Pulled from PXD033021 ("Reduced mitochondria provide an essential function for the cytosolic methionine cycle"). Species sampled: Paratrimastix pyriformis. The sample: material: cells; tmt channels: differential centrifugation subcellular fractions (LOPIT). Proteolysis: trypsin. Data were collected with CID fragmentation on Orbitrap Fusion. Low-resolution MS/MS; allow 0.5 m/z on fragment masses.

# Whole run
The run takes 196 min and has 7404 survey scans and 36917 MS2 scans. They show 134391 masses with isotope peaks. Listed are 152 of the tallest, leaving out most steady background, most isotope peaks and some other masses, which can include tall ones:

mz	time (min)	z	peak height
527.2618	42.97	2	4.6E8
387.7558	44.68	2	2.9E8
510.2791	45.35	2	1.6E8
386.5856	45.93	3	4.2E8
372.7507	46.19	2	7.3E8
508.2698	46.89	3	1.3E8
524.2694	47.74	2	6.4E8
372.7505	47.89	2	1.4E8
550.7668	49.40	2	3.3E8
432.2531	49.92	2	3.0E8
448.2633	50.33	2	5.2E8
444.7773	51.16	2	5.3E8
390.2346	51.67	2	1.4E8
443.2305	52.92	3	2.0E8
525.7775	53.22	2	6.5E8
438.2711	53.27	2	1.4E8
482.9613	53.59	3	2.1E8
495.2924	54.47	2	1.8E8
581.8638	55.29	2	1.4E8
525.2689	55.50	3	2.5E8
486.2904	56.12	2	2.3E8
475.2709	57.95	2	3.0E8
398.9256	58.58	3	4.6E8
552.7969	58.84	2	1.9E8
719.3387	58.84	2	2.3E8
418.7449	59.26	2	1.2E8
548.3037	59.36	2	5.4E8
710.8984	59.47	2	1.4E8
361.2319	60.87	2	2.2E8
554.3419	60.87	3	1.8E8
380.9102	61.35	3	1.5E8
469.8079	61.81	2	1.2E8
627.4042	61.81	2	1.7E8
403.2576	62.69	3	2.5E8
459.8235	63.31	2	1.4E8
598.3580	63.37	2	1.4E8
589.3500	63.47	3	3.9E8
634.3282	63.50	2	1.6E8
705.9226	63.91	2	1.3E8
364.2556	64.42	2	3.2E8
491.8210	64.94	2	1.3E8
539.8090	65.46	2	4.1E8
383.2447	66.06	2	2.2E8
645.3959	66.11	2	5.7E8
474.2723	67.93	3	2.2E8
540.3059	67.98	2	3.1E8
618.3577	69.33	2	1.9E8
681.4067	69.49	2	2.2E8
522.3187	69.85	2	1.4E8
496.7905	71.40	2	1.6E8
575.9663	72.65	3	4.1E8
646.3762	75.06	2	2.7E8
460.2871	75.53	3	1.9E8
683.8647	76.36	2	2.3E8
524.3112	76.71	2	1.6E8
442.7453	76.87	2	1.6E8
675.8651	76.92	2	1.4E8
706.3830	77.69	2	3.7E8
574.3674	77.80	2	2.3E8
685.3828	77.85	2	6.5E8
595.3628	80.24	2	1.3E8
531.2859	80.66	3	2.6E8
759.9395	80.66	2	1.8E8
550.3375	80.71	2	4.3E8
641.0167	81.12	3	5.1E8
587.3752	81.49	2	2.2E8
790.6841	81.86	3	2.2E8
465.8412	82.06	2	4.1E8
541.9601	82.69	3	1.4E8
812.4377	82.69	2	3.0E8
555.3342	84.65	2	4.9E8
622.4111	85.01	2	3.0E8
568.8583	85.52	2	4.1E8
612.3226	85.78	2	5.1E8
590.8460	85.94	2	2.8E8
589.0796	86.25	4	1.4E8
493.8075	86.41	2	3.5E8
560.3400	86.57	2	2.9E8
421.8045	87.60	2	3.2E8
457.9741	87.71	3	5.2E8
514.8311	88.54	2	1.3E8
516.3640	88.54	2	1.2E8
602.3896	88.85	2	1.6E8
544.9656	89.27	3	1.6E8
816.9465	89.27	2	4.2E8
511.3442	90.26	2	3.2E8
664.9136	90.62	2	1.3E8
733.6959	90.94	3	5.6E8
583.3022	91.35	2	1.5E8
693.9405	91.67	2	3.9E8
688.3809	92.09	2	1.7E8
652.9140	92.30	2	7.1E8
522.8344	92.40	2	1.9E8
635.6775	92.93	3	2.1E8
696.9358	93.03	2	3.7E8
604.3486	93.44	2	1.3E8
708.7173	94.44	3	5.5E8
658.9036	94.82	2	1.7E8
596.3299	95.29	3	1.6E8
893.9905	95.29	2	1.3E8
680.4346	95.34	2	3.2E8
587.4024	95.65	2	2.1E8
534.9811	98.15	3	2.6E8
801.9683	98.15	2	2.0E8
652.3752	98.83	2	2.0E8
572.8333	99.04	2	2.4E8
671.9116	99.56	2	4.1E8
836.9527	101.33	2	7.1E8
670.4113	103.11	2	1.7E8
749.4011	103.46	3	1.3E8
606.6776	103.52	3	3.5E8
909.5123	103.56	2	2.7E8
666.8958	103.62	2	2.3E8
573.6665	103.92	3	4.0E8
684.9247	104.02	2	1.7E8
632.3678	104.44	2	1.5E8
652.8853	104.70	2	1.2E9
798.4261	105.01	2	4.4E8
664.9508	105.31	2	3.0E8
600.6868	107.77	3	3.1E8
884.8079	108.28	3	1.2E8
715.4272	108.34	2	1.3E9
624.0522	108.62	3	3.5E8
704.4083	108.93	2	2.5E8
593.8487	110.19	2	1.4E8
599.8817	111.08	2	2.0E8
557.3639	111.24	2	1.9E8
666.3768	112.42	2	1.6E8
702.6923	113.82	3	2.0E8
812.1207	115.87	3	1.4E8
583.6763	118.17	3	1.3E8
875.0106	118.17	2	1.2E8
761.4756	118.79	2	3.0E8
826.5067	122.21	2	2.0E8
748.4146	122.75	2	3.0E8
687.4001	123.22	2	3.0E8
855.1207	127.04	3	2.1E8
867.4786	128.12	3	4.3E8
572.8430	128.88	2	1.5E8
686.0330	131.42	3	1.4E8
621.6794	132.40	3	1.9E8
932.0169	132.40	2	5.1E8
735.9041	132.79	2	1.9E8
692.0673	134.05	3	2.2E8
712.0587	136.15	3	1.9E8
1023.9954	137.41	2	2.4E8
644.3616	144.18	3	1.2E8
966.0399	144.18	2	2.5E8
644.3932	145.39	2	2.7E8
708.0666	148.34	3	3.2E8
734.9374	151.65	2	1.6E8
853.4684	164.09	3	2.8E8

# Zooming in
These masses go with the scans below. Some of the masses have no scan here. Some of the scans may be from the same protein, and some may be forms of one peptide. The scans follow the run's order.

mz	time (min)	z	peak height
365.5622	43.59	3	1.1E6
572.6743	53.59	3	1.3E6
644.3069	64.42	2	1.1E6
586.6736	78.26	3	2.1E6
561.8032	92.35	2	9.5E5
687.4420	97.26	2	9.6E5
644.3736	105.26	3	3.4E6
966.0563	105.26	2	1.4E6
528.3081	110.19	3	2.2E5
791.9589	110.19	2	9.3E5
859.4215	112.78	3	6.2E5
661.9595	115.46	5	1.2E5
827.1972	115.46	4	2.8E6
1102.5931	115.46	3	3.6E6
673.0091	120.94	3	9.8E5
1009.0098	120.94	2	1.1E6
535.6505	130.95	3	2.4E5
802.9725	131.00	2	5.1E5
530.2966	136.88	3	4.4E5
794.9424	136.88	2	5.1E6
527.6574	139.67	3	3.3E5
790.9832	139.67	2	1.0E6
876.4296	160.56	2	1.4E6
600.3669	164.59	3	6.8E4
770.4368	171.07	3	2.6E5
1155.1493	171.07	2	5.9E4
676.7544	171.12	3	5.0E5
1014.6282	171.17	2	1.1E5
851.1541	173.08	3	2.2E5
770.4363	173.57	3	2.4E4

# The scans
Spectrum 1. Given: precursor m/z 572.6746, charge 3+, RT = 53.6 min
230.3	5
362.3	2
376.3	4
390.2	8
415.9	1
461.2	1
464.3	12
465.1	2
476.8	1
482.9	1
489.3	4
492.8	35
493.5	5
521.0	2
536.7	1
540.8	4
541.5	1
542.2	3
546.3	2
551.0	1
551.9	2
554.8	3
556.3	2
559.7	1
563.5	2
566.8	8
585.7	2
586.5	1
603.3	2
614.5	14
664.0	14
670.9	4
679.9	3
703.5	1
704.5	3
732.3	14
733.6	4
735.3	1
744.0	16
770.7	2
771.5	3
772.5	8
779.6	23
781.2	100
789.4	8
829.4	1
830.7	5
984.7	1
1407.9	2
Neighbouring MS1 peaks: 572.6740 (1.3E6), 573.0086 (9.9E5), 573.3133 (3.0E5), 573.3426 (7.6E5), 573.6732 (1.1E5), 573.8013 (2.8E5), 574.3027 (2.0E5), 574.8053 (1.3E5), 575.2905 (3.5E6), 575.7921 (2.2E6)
Fragment annotation: 614.5 -> y8²⁺; 732.3 -> b5; 664.0 -> y9²⁺; 464.3 -> y4²⁺; 566.8 -> prec-H2O³⁺; 789.4 -> b6; 390.2 -> b1; 830.7 -> y3; 670.9 -> b9²⁺; 376.3 -> y1; 733.6 -> y2; 489.3 -> b2; 771.5 -> b6-H2O; 546.3 -> b3; 984.7 -> y5
Proposed peptide: (+229.16)-C(+57.02)VGGEGPPK(+229.16)K(+229.16) [99%]

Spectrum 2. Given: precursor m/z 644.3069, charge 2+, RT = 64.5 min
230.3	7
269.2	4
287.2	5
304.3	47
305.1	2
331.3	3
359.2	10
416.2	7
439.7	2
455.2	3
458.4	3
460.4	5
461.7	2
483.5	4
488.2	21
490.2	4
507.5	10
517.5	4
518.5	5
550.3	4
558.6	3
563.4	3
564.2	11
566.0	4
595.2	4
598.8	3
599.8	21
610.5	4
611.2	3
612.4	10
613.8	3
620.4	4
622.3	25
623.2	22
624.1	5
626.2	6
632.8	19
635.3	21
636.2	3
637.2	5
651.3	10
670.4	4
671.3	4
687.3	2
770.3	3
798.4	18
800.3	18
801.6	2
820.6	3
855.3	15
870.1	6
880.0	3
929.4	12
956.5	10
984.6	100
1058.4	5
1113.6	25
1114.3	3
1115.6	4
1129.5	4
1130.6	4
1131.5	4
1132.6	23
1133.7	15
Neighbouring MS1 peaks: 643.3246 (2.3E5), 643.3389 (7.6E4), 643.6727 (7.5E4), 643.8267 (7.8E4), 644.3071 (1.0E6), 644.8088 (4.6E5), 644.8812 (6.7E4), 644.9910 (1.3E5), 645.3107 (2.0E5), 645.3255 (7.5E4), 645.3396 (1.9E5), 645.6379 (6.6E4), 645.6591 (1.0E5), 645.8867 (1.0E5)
Fragment annotation: 984.6 -> b6; 304.3 -> y2; 1113.6 -> b7; 488.2 -> b2; 635.3 -> prec-H2O²⁺; 800.3 -> y6; 798.4 -> b4; 855.3 -> b5; 929.4 -> y7; 359.2 -> b1; 956.5 -> a6; 651.3 -> b3; 416.2 -> y3-NH3; 287.2 -> y2-NH3; 637.2 -> y5; 460.4 -> a2; 490.2 -> y4; 331.3 -> a1
Proposed peptide: (+229.16)-EEYFGEER [99%]

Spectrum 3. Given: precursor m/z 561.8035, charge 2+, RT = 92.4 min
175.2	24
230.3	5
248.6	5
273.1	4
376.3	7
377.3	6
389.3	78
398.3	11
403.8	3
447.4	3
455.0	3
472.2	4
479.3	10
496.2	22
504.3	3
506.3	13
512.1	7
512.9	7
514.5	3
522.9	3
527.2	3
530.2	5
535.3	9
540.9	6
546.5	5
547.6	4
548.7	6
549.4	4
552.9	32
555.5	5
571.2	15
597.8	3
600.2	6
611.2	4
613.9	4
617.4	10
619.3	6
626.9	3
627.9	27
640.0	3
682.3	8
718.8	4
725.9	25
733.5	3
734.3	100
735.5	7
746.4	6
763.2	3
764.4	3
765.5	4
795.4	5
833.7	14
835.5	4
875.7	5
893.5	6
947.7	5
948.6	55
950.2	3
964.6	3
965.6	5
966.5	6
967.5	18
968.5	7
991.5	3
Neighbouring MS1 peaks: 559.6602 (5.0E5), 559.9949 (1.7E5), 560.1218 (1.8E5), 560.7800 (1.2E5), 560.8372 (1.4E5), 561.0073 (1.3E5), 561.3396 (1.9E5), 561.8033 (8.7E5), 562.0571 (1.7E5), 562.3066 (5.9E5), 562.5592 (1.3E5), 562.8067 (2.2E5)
Fragment annotation: 734.3 -> b4; 389.3 -> y3; 948.6 -> b6; 552.9 -> prec-H2O²⁺; 175.2 -> y1; 506.3 -> b2; 617.4 -> y5; 735.5 -> b4 iso1; 619.3 -> b3; 377.3 -> b1; 746.4 -> y6; 504.3 -> y4
Proposed peptide: (+229.16)-FEIDVDR [90%]

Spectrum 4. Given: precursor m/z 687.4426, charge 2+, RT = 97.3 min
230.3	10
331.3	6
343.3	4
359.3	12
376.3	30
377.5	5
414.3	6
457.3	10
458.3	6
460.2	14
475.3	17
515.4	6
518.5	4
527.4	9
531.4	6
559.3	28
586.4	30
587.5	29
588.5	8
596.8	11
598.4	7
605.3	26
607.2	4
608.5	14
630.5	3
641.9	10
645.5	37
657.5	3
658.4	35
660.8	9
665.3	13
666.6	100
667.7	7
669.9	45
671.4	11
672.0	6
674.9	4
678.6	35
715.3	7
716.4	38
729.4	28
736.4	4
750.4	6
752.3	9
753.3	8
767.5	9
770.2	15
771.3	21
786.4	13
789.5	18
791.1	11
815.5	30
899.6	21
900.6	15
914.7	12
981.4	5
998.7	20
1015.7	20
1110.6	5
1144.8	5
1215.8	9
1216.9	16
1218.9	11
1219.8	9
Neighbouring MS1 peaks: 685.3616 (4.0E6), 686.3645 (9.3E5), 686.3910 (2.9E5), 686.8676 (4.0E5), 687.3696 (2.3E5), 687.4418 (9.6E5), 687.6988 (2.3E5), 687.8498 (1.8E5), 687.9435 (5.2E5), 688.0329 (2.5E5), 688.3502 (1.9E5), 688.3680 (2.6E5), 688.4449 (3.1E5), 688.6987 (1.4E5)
Fragment annotation: 716.4 -> y5; 645.5 -> y4; 658.4 -> b4; 678.6 -> prec-H2O²⁺; 815.5 -> y6; 376.3 -> y1; 729.4 -> b5; 559.3 -> b3; 899.6 -> b7; 1015.7 -> y8; 998.7 -> b8; 475.3 -> y2; 900.6 -> b7 iso1; 460.2 -> b2; 786.4 -> b6; 359.3 -> b1 or y1-NH3; 914.7 -> y7; 457.3 -> y2-H2O; 331.3 -> a1; 531.4 -> a3; 377.5 -> y1 iso1
Proposed peptide: (+229.16)-ETVVAGLVK(+229.16) [99%]

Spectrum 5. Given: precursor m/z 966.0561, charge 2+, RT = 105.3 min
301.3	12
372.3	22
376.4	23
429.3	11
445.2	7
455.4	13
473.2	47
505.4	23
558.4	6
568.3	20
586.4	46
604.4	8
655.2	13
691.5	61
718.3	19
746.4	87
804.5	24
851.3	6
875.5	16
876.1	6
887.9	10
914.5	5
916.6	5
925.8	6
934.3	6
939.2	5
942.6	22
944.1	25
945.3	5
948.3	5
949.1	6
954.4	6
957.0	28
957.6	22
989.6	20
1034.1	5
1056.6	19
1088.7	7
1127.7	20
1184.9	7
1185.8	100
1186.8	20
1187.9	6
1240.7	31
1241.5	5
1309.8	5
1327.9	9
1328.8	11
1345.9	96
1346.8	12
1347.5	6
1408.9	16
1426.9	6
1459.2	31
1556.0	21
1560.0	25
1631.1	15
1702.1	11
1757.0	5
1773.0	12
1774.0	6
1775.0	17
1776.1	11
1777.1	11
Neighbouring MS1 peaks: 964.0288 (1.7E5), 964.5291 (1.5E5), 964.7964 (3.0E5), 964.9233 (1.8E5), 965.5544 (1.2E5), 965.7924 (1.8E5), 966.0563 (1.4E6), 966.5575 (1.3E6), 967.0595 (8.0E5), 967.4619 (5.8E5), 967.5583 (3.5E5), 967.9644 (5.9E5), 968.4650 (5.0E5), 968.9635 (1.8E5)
Fragment annotation: 1185.8 -> y9; 1345.9 -> y10; 746.4 -> b5; 691.5 -> y4; 473.2 -> b3; 586.4 -> b4; 1240.7 -> b10; 957.0 -> prec-H2O²⁺; 1560.0 -> y12; 804.5 -> y5; 376.4 -> y1; 505.4 -> y2; 942.6 -> b7; 372.3 -> b2; 1556.0 -> b13; 989.6 -> y7; 1127.7 -> b9; 568.3 -> b4-H2O; 1186.8 -> y9 iso1; 1056.6 -> b8; 1408.9 -> b12-H2O; 875.5 -> y6; 1631.1 -> y13; 455.4 -> b3-H2O; 1346.8 -> y10 iso1; 301.3 -> b1; 1328.8 -> y10-NH3; 1327.9 -> b11; 604.4 -> y3; 1088.7 -> y8; 445.2 -> a3; 558.4 -> a4; 1426.9 -> b12; 914.5 -> a7; 1309.8 -> b11-H2O
Proposed peptide: (+229.16)-AATIC(+57.02)PVNAISVEK(+229.16) [99%]

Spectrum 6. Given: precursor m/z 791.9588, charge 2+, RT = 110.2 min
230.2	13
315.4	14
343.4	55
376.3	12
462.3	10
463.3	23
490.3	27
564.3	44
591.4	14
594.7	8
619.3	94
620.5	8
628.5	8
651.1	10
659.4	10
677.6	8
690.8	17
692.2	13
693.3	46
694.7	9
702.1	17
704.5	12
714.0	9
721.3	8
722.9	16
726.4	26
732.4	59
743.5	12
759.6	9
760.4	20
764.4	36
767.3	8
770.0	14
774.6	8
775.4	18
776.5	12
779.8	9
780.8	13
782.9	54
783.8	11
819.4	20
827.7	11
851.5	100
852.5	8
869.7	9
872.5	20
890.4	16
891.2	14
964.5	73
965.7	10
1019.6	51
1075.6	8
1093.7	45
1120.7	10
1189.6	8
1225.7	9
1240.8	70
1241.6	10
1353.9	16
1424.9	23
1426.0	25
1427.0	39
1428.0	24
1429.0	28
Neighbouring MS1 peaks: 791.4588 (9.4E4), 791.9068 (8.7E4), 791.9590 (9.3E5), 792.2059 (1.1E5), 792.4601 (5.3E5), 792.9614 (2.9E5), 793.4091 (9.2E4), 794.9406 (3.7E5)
Fragment annotation: 851.5 -> y6; 619.3 -> b3; 964.5 -> y7; 1240.8 -> y9; 732.4 -> b4; 343.4 -> b1; 782.9 -> prec-H2O²⁺; 1019.6 -> b7; 693.3 -> y4; 1093.7 -> y8; 564.3 -> y3; 764.4 -> y5; 490.3 -> b2; 463.3 -> y2; 872.5 -> b6-H2O; 819.4 -> b5; 890.4 -> b6; 315.4 -> a1; 591.4 -> a3; 704.5 -> a4; 376.3 -> y1; 462.3 -> a2; 1241.6 -> y9 iso1; 1120.7 -> b8; 965.7 -> y7 iso1; 1189.6 -> b9-H2O; 620.5 -> b3 iso1; 852.5 -> y6 iso1; 1075.6 -> y8-H2O
Proposed peptide: (+229.16)-LFEISAETSK(+229.16) [99%]

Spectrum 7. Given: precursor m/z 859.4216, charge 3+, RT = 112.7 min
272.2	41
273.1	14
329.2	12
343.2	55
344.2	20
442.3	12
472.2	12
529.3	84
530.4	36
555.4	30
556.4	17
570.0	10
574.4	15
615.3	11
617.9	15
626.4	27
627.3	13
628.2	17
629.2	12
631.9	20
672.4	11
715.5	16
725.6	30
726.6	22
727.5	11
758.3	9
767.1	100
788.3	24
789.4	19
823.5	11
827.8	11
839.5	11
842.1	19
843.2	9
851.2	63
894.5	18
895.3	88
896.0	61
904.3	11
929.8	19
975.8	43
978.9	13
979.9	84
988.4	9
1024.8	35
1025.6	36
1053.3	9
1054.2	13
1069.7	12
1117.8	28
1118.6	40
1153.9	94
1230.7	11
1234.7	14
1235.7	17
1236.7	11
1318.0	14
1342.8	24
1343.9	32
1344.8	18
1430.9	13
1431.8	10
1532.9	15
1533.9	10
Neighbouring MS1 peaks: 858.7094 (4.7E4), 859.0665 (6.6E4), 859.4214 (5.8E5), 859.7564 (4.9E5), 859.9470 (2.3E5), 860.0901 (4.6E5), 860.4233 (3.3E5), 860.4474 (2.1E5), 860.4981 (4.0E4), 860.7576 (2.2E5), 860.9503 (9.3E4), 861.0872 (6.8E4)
Fragment annotation: 895.3 -> b14²⁺; 529.3 -> y5; 343.2 -> y3; 975.8 -> y17²⁺; 272.2 -> y2; 530.4 -> y5 iso1; 1024.8 -> b16²⁺; 725.6 -> b5; 555.4 -> b3; 1117.8 -> b18²⁺; 626.4 -> b4; 788.3 -> y7; 1342.8 -> b10; 628.2 -> y6; 715.5 -> b11²⁺; 574.4 -> y10²⁺; 617.9 -> y11²⁺; 1234.7 -> y11; 627.3 -> b4 iso1; 329.2 -> b1; 1069.7 -> b8; 442.3 -> b2; 472.2 -> y4; 839.5 -> b6; 1053.3 -> b17²⁺
Proposed peptide: (+229.16)-VIIAVNDDC(+57.02)ISC(+57.02)QAC(+57.02)VGEAPR [99%]

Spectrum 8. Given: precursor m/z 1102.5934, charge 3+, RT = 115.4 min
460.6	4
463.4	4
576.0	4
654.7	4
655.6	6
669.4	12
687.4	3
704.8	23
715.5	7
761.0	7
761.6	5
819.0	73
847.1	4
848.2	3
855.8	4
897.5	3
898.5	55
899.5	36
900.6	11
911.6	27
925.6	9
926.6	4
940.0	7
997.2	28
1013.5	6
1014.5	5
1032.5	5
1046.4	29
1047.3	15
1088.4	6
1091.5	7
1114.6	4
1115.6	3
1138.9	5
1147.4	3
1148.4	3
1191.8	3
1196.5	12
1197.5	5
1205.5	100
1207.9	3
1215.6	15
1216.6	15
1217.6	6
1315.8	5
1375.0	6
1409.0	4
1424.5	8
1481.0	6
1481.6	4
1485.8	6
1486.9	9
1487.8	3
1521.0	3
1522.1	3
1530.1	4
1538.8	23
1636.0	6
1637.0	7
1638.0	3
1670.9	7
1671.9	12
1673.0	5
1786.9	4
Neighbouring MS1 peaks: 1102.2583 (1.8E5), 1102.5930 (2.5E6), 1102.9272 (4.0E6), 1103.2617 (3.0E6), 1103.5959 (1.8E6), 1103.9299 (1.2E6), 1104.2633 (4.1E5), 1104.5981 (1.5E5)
Fragment annotation: 819.0 -> b12²⁺; 898.5 -> y8; 899.5 -> y8 iso1; 1046.4 -> b17²⁺; 704.8 -> b10²⁺; 1215.6 -> y11; 925.6 -> b5; 1637.0 -> b12 iso1; 761.0 -> b11²⁺; 1670.9 -> y16; 715.5 -> b3; 1013.5 -> y9; 1636.0 -> b12; 1485.8 -> y14; 1014.5 -> y9 iso1; 926.6 -> b5 iso1; 463.4 -> b5²⁺; 1114.6 -> y10; 847.1 -> b13²⁺; 576.0 -> b8²⁺; 1147.4 -> b19²⁺; 687.4 -> y6; 1115.6 -> y10 iso1; 1521.0 -> b11
Proposed peptide: (+229.16)-AGK(+229.16)PLPAGWAIDGQGNVTTDPNQVIDGR [99%]

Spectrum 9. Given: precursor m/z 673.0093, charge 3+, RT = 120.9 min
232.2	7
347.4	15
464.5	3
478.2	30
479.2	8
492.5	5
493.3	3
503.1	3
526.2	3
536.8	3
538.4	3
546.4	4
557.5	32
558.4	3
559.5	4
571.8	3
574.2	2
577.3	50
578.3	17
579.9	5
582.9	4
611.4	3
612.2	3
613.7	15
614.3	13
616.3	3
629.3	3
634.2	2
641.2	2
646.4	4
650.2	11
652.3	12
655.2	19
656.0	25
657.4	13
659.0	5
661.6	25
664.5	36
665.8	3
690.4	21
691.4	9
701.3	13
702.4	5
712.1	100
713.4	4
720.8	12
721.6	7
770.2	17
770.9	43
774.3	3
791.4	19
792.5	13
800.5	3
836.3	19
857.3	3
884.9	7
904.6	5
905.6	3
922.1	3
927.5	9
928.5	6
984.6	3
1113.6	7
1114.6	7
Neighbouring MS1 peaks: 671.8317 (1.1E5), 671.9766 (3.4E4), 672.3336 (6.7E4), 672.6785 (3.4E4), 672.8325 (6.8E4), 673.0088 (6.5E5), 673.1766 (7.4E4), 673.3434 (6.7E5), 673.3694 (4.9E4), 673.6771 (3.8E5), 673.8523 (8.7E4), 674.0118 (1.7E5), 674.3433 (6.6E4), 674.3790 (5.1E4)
Fragment annotation: 712.1 -> b11-H2O²⁺; 577.3 -> y5; 664.5 -> b10²⁺; 557.5 -> b8²⁺; 478.2 -> y4; 690.4 -> y6; 791.4 -> y7; 655.2 -> b10-H2O²⁺; 578.3 -> y5 iso1; 613.7 -> b9²⁺; 701.3 -> b4; 720.8 -> b11²⁺; 927.5 -> b6; 691.4 -> y6 iso1; 479.2 -> y4 iso1; 232.2 -> y2; 1113.6 -> b8; 928.5 -> b6 iso1; 904.6 -> y8; 702.4 -> b4 iso1; 659.0 -> y12²⁺; 905.6 -> y8 iso1; 922.1 -> b15²⁺; 984.6 -> b7
Proposed peptide: (+229.16)-VEQDPEGELTIVMDGR [99%]

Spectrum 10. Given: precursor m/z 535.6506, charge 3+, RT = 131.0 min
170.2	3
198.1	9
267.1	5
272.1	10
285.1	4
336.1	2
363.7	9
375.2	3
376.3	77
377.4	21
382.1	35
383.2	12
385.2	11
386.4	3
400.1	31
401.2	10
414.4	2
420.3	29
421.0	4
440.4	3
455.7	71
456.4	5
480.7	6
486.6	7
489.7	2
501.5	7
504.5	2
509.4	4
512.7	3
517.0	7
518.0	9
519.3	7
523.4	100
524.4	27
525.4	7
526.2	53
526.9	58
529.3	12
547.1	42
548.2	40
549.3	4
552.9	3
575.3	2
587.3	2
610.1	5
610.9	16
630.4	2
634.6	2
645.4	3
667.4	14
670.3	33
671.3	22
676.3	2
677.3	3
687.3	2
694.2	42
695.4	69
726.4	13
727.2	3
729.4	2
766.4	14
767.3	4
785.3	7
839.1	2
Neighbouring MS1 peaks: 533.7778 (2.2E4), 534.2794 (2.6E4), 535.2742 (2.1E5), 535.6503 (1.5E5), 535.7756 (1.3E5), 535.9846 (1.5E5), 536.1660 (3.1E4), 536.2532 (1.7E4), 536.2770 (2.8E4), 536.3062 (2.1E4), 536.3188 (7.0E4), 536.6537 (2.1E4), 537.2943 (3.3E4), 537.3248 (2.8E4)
Fragment annotation: 455.7 -> b7²⁺; 695.4 -> y5; 420.3 -> b6²⁺; 610.9 -> b9²⁺; 766.4 -> y6; 667.4 -> b10²⁺; 726.4 -> b5; 529.3 -> b8²⁺; 385.2 -> y3; 272.1 -> y2; 363.7 -> b5²⁺; 767.3 -> y6 iso1; 727.2 -> b5 iso1; 552.9 -> y9²⁺; 440.4 -> y7²⁺; 414.4 -> b2
Proposed peptide: (+229.16)-AISPQIAFYLPR [90%]

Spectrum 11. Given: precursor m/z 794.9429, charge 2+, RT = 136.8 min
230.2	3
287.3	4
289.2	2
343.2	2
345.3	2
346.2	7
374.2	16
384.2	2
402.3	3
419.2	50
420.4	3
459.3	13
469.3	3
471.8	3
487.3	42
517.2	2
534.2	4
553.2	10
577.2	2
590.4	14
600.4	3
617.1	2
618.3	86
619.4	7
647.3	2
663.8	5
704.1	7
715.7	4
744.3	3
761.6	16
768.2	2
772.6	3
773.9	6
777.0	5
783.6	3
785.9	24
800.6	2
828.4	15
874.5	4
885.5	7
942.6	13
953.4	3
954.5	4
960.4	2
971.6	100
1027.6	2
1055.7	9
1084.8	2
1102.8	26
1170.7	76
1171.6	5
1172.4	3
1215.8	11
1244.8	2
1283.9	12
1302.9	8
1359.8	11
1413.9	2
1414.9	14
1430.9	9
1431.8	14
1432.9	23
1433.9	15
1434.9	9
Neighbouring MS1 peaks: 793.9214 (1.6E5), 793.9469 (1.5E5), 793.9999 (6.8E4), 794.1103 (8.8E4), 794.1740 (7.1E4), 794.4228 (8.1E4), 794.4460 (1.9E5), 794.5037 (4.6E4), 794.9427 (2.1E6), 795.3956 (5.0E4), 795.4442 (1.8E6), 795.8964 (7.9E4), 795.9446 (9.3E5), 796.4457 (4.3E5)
Fragment annotation: 971.6 -> y9; 618.3 -> b4; 1170.7 -> b10; 419.2 -> y3; 487.3 -> b3; 1102.8 -> y10; 785.9 -> prec-H2O²⁺; 761.6 -> y7; 374.2 -> b2; 828.4 -> b6; 1414.9 -> b12; 590.4 -> a4; 459.3 -> a3; 942.6 -> b8; 1283.9 -> b11; 1215.8 -> y11; 1055.7 -> b9; 1302.9 -> y12; 619.4 -> b4 iso1; 885.5 -> b7; 346.2 -> a2; 1171.6 -> b10 iso1; 954.5 -> y9-NH3; 287.3 -> b1; 534.2 -> y4; 715.7 -> b5; 874.5 -> y8; 402.3 -> y3-NH3; 420.4 -> y3 iso1; 469.3 -> b3-H2O; 600.4 -> b4-H2O; 289.2 -> y2-NH3; 800.6 -> a6; 647.3 -> y5; 517.2 -> y4-NH3; 1084.8 -> y10-H2O
Proposed peptide: (+229.16)-GSLMPLGGIDLMR [99%]

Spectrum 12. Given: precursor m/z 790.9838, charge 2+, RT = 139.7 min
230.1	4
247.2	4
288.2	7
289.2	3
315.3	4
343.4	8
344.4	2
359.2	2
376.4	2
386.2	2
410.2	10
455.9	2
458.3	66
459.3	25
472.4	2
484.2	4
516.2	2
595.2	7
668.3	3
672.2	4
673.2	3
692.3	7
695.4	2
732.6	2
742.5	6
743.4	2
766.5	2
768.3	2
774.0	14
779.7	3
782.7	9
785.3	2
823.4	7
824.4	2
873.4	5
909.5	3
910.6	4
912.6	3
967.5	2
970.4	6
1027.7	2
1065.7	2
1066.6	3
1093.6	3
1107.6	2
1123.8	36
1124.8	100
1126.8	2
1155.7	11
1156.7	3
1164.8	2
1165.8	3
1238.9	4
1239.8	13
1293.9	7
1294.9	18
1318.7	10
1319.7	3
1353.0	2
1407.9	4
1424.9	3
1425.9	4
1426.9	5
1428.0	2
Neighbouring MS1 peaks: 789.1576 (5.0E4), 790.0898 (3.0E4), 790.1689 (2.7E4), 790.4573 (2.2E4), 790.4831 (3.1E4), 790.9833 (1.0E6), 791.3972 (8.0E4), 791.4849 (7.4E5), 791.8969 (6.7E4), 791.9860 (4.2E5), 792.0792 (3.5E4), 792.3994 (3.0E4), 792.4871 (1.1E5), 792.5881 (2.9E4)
Fragment annotation: 458.3 -> b2; 1123.8 -> y10; 459.3 -> b2 iso1; 343.4 -> b1; 288.2 -> y2; 1293.9 -> b10; 315.3 -> a1; 1238.9 -> y11; 1065.7 -> b8; 1164.8 -> b9
Proposed peptide: (+229.16)-LDPLQLGVVEIR [99%]

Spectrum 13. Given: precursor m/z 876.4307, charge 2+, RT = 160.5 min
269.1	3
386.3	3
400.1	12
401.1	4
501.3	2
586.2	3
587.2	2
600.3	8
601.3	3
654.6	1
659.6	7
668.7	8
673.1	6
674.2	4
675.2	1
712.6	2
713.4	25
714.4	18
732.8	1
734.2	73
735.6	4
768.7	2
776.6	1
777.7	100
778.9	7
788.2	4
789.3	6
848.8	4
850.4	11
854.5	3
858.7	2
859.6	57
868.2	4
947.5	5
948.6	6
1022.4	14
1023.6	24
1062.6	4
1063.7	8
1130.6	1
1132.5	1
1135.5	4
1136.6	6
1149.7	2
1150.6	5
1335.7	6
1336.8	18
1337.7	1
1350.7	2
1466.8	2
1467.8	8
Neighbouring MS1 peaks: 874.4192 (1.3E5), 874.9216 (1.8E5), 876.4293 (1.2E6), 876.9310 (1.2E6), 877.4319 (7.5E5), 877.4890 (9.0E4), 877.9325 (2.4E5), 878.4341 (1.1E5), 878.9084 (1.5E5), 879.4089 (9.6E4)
Fragment annotation: no assignments
Proposed peptide: unknown

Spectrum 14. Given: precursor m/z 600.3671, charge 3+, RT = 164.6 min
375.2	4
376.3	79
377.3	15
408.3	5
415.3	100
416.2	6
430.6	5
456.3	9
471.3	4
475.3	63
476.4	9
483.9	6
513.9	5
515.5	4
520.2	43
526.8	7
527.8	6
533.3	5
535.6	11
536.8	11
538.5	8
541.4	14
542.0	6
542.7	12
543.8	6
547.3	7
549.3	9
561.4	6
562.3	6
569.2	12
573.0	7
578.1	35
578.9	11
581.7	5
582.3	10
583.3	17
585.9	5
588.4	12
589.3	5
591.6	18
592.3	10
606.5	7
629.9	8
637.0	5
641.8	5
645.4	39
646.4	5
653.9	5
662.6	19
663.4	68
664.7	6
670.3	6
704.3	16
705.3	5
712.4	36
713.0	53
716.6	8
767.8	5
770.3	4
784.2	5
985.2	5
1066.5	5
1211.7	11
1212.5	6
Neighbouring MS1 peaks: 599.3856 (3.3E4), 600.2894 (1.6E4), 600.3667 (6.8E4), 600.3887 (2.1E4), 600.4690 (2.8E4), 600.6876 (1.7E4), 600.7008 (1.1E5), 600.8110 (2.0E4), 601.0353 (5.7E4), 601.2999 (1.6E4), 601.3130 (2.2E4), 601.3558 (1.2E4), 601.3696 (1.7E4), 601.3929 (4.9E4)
Relative to scan 4, the neutral mass is about 425.21 Da heavier. The peaks in common include scan 4's y1, y2, y4 and y5. Moved by the same mass: that scan's b6 to 1211.7 (b13 here).
Fragment annotation: 376.3 -> y1; 663.4 -> b14²⁺; 475.3 -> y2; 645.4 -> y4; 712.4 -> b15²⁺; 578.1 -> b12²⁺; 377.3 -> y1 iso1; 588.4 -> y3; 542.7 -> b11²⁺; 1211.7 -> b13; 476.4 -> y2 iso1; 716.6 -> y5; 573.0 -> y9²⁺; 606.5 -> b13²⁺; 589.3 -> y3 iso1; 646.4 -> y4 iso1
Proposed peptide: TNGVGLLETVVAGLVK(+229.16) [99%]

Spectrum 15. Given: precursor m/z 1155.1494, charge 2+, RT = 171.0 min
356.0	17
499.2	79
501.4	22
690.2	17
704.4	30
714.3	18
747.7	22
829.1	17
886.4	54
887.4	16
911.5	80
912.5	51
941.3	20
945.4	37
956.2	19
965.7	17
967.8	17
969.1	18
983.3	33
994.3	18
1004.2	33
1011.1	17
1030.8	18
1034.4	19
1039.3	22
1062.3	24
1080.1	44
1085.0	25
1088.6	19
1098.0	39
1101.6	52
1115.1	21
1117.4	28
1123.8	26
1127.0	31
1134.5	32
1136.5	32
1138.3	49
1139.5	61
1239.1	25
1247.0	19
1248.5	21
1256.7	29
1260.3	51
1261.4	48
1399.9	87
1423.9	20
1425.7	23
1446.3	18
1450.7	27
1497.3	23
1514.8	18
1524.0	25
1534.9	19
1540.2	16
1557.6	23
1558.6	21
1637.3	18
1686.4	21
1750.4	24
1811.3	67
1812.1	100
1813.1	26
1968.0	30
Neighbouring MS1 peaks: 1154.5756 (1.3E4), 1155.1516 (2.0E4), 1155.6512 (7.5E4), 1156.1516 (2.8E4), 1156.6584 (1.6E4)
Fragment annotation: 911.5 -> b7; 499.2 -> b3; 886.4 -> y8; 912.5 -> b7 iso1; 1256.7 -> y12; 1423.9 -> b13; 887.4 -> y8 iso1
Proposed peptide: (+229.16)-LGVPEADAALAADVLISADLR [60%]

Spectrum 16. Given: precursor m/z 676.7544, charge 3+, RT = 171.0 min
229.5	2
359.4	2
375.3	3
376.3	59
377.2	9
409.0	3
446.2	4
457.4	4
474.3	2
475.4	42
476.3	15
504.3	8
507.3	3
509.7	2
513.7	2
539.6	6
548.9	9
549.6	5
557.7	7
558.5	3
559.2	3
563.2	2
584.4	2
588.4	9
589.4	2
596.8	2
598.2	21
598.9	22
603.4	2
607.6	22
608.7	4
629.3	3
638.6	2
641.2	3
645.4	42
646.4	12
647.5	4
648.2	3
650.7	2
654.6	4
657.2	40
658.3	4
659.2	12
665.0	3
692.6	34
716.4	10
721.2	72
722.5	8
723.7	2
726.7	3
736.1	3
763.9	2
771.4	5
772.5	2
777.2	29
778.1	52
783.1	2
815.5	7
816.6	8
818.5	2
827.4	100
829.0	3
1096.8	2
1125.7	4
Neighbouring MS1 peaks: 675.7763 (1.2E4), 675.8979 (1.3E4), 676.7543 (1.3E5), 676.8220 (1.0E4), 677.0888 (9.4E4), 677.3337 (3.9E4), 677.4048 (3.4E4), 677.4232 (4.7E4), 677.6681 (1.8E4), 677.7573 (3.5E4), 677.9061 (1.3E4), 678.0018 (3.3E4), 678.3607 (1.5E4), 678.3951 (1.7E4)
Against scan 14, this peptide measures about 229.16 Da heavier. Shared peaks include that scan's y1, y2, y3, y4 and y5. Shifted by that mass, divided by the ion's charge: scan 14's b11²⁺ to 657.2, b12²⁺ to 692.6, b13²⁺ to 721.2, b15²⁺ to 827.4.
Fragment annotation: 827.4 -> b15²⁺; 721.2 -> b13²⁺; 376.3 -> y1; 475.4 -> y2; 645.4 -> y4; 657.2 -> b11²⁺; 692.6 -> b12²⁺; 777.2 -> b14²⁺; 607.6 -> b10²⁺; 598.2 -> b10-H2O²⁺; 476.3 -> y2 iso1; 646.4 -> y4 iso1; 716.4 -> y5; 377.2 -> y1 iso1; 548.9 -> b9-H2O²⁺; 588.4 -> y3; 815.5 -> y6; 771.4 -> b6; 457.4 -> y2-H2O; 507.3 -> b8²⁺; 772.5 -> b6 iso1; 763.9 -> y13²⁺; 589.4 -> y3 iso1; 584.4 -> b4-NH3; 474.3 -> a3
Proposed peptide: (+229.16)-TNGVGLLETVVAGLVK(+229.16) [99%]

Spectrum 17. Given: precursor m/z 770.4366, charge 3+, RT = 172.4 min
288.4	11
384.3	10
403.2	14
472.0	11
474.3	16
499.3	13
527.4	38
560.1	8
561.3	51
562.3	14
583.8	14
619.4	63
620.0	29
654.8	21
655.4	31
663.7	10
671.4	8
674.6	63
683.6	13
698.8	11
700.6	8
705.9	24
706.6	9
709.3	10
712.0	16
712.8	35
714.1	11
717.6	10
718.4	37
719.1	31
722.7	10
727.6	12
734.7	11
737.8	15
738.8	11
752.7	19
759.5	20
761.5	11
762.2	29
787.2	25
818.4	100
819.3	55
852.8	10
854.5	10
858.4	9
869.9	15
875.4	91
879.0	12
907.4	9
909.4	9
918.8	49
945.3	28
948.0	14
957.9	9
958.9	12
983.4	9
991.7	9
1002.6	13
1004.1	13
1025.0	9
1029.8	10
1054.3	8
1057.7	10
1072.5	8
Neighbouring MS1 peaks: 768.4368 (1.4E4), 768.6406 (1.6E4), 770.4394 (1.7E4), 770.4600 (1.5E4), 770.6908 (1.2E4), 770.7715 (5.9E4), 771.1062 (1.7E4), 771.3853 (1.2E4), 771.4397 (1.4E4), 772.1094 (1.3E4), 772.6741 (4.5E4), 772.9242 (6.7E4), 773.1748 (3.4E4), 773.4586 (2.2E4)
Fragment annotation: 818.4 -> b15²⁺; 875.4 -> b16²⁺; 674.6 -> y6; 619.4 -> b11²⁺; 561.3 -> y5; 918.8 -> b17²⁺; 712.8 -> b13²⁺; 762.2 -> b14²⁺; 654.8 -> b12²⁺; 474.3 -> y4; 583.8 -> b10²⁺; 403.2 -> y3; 562.3 -> y5 iso1; 499.3 -> b3; 288.4 -> y2; 1072.5 -> y10
Proposed peptide: (+229.16)-LGVPEADAALAADVLISADLR [90%]

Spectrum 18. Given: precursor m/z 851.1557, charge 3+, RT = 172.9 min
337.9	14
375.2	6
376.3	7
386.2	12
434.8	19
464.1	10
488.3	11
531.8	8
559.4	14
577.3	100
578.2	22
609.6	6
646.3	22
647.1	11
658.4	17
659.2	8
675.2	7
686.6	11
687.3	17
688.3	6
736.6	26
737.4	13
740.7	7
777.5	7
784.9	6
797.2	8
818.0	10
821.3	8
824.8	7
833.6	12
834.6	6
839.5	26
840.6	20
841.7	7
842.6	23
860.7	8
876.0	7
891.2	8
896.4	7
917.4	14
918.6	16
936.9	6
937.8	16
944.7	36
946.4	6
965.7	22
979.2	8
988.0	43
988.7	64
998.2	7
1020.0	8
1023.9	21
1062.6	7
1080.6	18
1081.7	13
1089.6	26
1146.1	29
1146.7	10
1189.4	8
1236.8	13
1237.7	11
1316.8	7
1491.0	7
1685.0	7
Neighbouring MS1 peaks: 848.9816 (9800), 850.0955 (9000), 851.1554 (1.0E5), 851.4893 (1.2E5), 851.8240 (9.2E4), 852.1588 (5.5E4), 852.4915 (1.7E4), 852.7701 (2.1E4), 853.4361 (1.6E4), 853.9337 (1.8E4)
Fragment annotation: 577.3 -> b3; 988.0 -> y20²⁺ or b18-H2O²⁺; 944.7 -> b17-H2O²⁺; 1146.1 -> b21²⁺; 736.6 -> b13²⁺ or y15-H2O²⁺; 1089.6 -> b20²⁺; 842.6 -> y17²⁺ or y8-H2O; 578.2 -> b3 iso1; 646.3 -> y6; 434.8 -> b6²⁺; 1080.6 -> y10; 658.4 -> b11²⁺; 687.3 -> b12²⁺; 559.4 -> y5; 337.9 -> b4²⁺; 917.4 -> y9; 1081.7 -> y10 iso1; 1236.8 -> y12; 833.6 -> y17-H2O²⁺; 1237.7 -> y12 iso1; 647.1 -> y6 iso1; 488.3 -> y4; 818.0 -> b14²⁺; 891.2 -> y18²⁺; 531.8 -> b8²⁺ or y10-H2O²⁺; 979.2 -> y20-H2O²⁺; 860.7 -> y8; 1189.4 -> b22²⁺; 375.2 -> y3; 784.9 -> y16-H2O²⁺
Proposed peptide: (+229.16)-SFLPPPPPPGVGVYGTLSALLSR [99%]

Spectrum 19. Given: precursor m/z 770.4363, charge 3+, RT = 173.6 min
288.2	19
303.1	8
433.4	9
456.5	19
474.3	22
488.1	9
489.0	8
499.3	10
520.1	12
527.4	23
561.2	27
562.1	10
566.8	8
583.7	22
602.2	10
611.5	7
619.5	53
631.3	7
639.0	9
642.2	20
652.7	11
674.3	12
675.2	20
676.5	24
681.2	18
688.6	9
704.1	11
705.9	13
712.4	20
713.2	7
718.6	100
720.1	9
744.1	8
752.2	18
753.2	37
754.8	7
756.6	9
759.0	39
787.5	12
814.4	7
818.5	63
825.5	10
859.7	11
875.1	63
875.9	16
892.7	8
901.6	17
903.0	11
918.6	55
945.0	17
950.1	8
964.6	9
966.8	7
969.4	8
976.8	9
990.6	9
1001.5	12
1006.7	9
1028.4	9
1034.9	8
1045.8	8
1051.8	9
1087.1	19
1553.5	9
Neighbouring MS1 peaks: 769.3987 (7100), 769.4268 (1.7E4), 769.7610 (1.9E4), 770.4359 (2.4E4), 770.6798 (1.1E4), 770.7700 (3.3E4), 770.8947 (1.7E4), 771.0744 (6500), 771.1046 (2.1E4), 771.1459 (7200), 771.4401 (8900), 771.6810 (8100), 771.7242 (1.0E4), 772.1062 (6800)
The same precursor as scan 17. Shared peaks include scan 17's b13²⁺, b15²⁺, b16²⁺, b17²⁺, y2, y4, y5 and y6.
Fragment annotation: 875.1 -> b16²⁺; 818.5 -> b15²⁺; 918.6 -> b17²⁺; 619.5 -> b11²⁺; 753.2 -> b14-H2O²⁺; 561.2 -> y5; 583.7 -> b10²⁺; 474.3 -> y4; 712.4 -> b13²⁺; 288.2 -> y2; 945.0 -> b18-H2O²⁺; 674.3 -> y6; 1001.5 -> y9; 787.5 -> y7; 499.3 -> b3; 562.1 -> y5 iso1; 964.6 -> b8-H2O
Proposed peptide: (+229.16)-LGVPEADAALAADVLISADLR [90%]

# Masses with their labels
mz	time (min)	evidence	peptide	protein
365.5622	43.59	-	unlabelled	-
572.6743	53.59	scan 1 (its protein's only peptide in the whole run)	(+229.16)-C(+57.02)VGGEGPPK(+229.16)K(+229.16)	PARP-type domain-containing protein (A0ABQ8USX8) (rests on one peptide)
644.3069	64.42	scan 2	(+229.16)-EEYFGEER	Trimethylguanosine synthase (A0ABQ8UU17)
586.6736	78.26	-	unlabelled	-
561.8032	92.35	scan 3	(+229.16)-FEIDVDR	Trimethylguanosine synthase (A0ABQ8UU17)
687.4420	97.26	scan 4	(+229.16)-ETVVAGLVK(+229.16)	Malate dehydrogenase (A0ABQ8UWY7)
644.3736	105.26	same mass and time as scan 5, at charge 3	(+229.16)-AATIC(+57.02)PVNAISVEK(+229.16)	Ferredoxin (A0ABQ8UFJ6)
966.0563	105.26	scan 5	(+229.16)-AATIC(+57.02)PVNAISVEK(+229.16)	Ferredoxin (A0ABQ8UFJ6)
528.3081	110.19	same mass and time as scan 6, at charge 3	(+229.16)-LFEISAETSK(+229.16)	Ferredoxin (A0ABQ8UFJ6)
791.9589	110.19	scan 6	(+229.16)-LFEISAETSK(+229.16)	Ferredoxin (A0ABQ8UFJ6)
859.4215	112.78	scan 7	(+229.16)-VIIAVNDDC(+57.02)ISC(+57.02)QAC(+57.02)VGEAPR	Ferredoxin (A0ABQ8UFJ6)
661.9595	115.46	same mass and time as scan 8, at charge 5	(+229.16)-AGK(+229.16)PLPAGWAIDGQGNVTTDPNQVIDGR	Malate dehydrogenase (A0ABQ8UWY7)
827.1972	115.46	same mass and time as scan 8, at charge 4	(+229.16)-AGK(+229.16)PLPAGWAIDGQGNVTTDPNQVIDGR	Malate dehydrogenase (A0ABQ8UWY7)
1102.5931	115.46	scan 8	(+229.16)-AGK(+229.16)PLPAGWAIDGQGNVTTDPNQVIDGR	Malate dehydrogenase (A0ABQ8UWY7)
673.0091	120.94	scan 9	(+229.16)-VEQDPEGELTIVMDGR	Trimethylguanosine synthase (A0ABQ8UU17)
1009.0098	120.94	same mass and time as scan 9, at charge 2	(+229.16)-VEQDPEGELTIVMDGR	Trimethylguanosine synthase (A0ABQ8UU17)
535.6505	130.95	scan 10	(+229.16)-AISPQIAFYLPR	Trimethylguanosine synthase (A0ABQ8UU17)
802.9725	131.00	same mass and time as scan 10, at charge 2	(+229.16)-AISPQIAFYLPR	Trimethylguanosine synthase (A0ABQ8UU17)
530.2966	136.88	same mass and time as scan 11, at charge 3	(+229.16)-GSLMPLGGIDLMR	Malate dehydrogenase (A0ABQ8UWY7)
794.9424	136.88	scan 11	(+229.16)-GSLMPLGGIDLMR	Malate dehydrogenase (A0ABQ8UWY7)
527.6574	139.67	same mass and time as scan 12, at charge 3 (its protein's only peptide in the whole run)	(+229.16)-LDPLQLGVVEIR	Cysteine proteinase (A0ABQ8USF3) (rests on one peptide)
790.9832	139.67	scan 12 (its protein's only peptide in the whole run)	(+229.16)-LDPLQLGVVEIR	Cysteine proteinase (A0ABQ8USF3) (rests on one peptide)
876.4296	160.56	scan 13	unlabelled	-
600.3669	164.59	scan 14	TNGVGLLETVVAGLVK(+229.16)	Malate dehydrogenase (A0ABQ8UWY7)
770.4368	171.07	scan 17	(+229.16)-LGVPEADAALAADVLISADLR	Malate dehydrogenase (A0ABQ8UWY7)
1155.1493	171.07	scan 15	(+229.16)-LGVPEADAALAADVLISADLR (uncertain)	Malate dehydrogenase (A0ABQ8UWY7), if the peptide is right
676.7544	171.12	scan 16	(+229.16)-TNGVGLLETVVAGLVK(+229.16)	Malate dehydrogenase (A0ABQ8UWY7)
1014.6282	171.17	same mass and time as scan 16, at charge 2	(+229.16)-TNGVGLLETVVAGLVK(+229.16)	Malate dehydrogenase (A0ABQ8UWY7)
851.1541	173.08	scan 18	(+229.16)-SFLPPPPPPGVGVYGTLSALLSR	Trimethylguanosine synthase (A0ABQ8UU17)
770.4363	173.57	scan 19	(+229.16)-LGVPEADAALAADVLISADLR	Malate dehydrogenase (A0ABQ8UWY7)

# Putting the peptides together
- Scans 2, 3, 9, 10 and 18: 5 peptides of Trimethylguanosine synthase (PAPYR_1512, A0ABQ8UU17). These scans cover residues 71-78, 116-122, 229-251, 330-345 and 786-797 of its 957 residues.
- Scans 4, 8, 11, 14, 16, 17 and 19: 5 peptides of Malate dehydrogenase (PAPYR_213, A0ABQ8UWY7). These scans cover residues 736-756, 909-949 and 1044-1059 of its 1080 residues. Scan 15 may belong here too.
- Scans 5, 6 and 7: 3 peptides of Ferredoxin (PAPYR_7419, A0ABQ8UFJ6). These scans cover residues 5-35 and 55-68 of its 69 residues.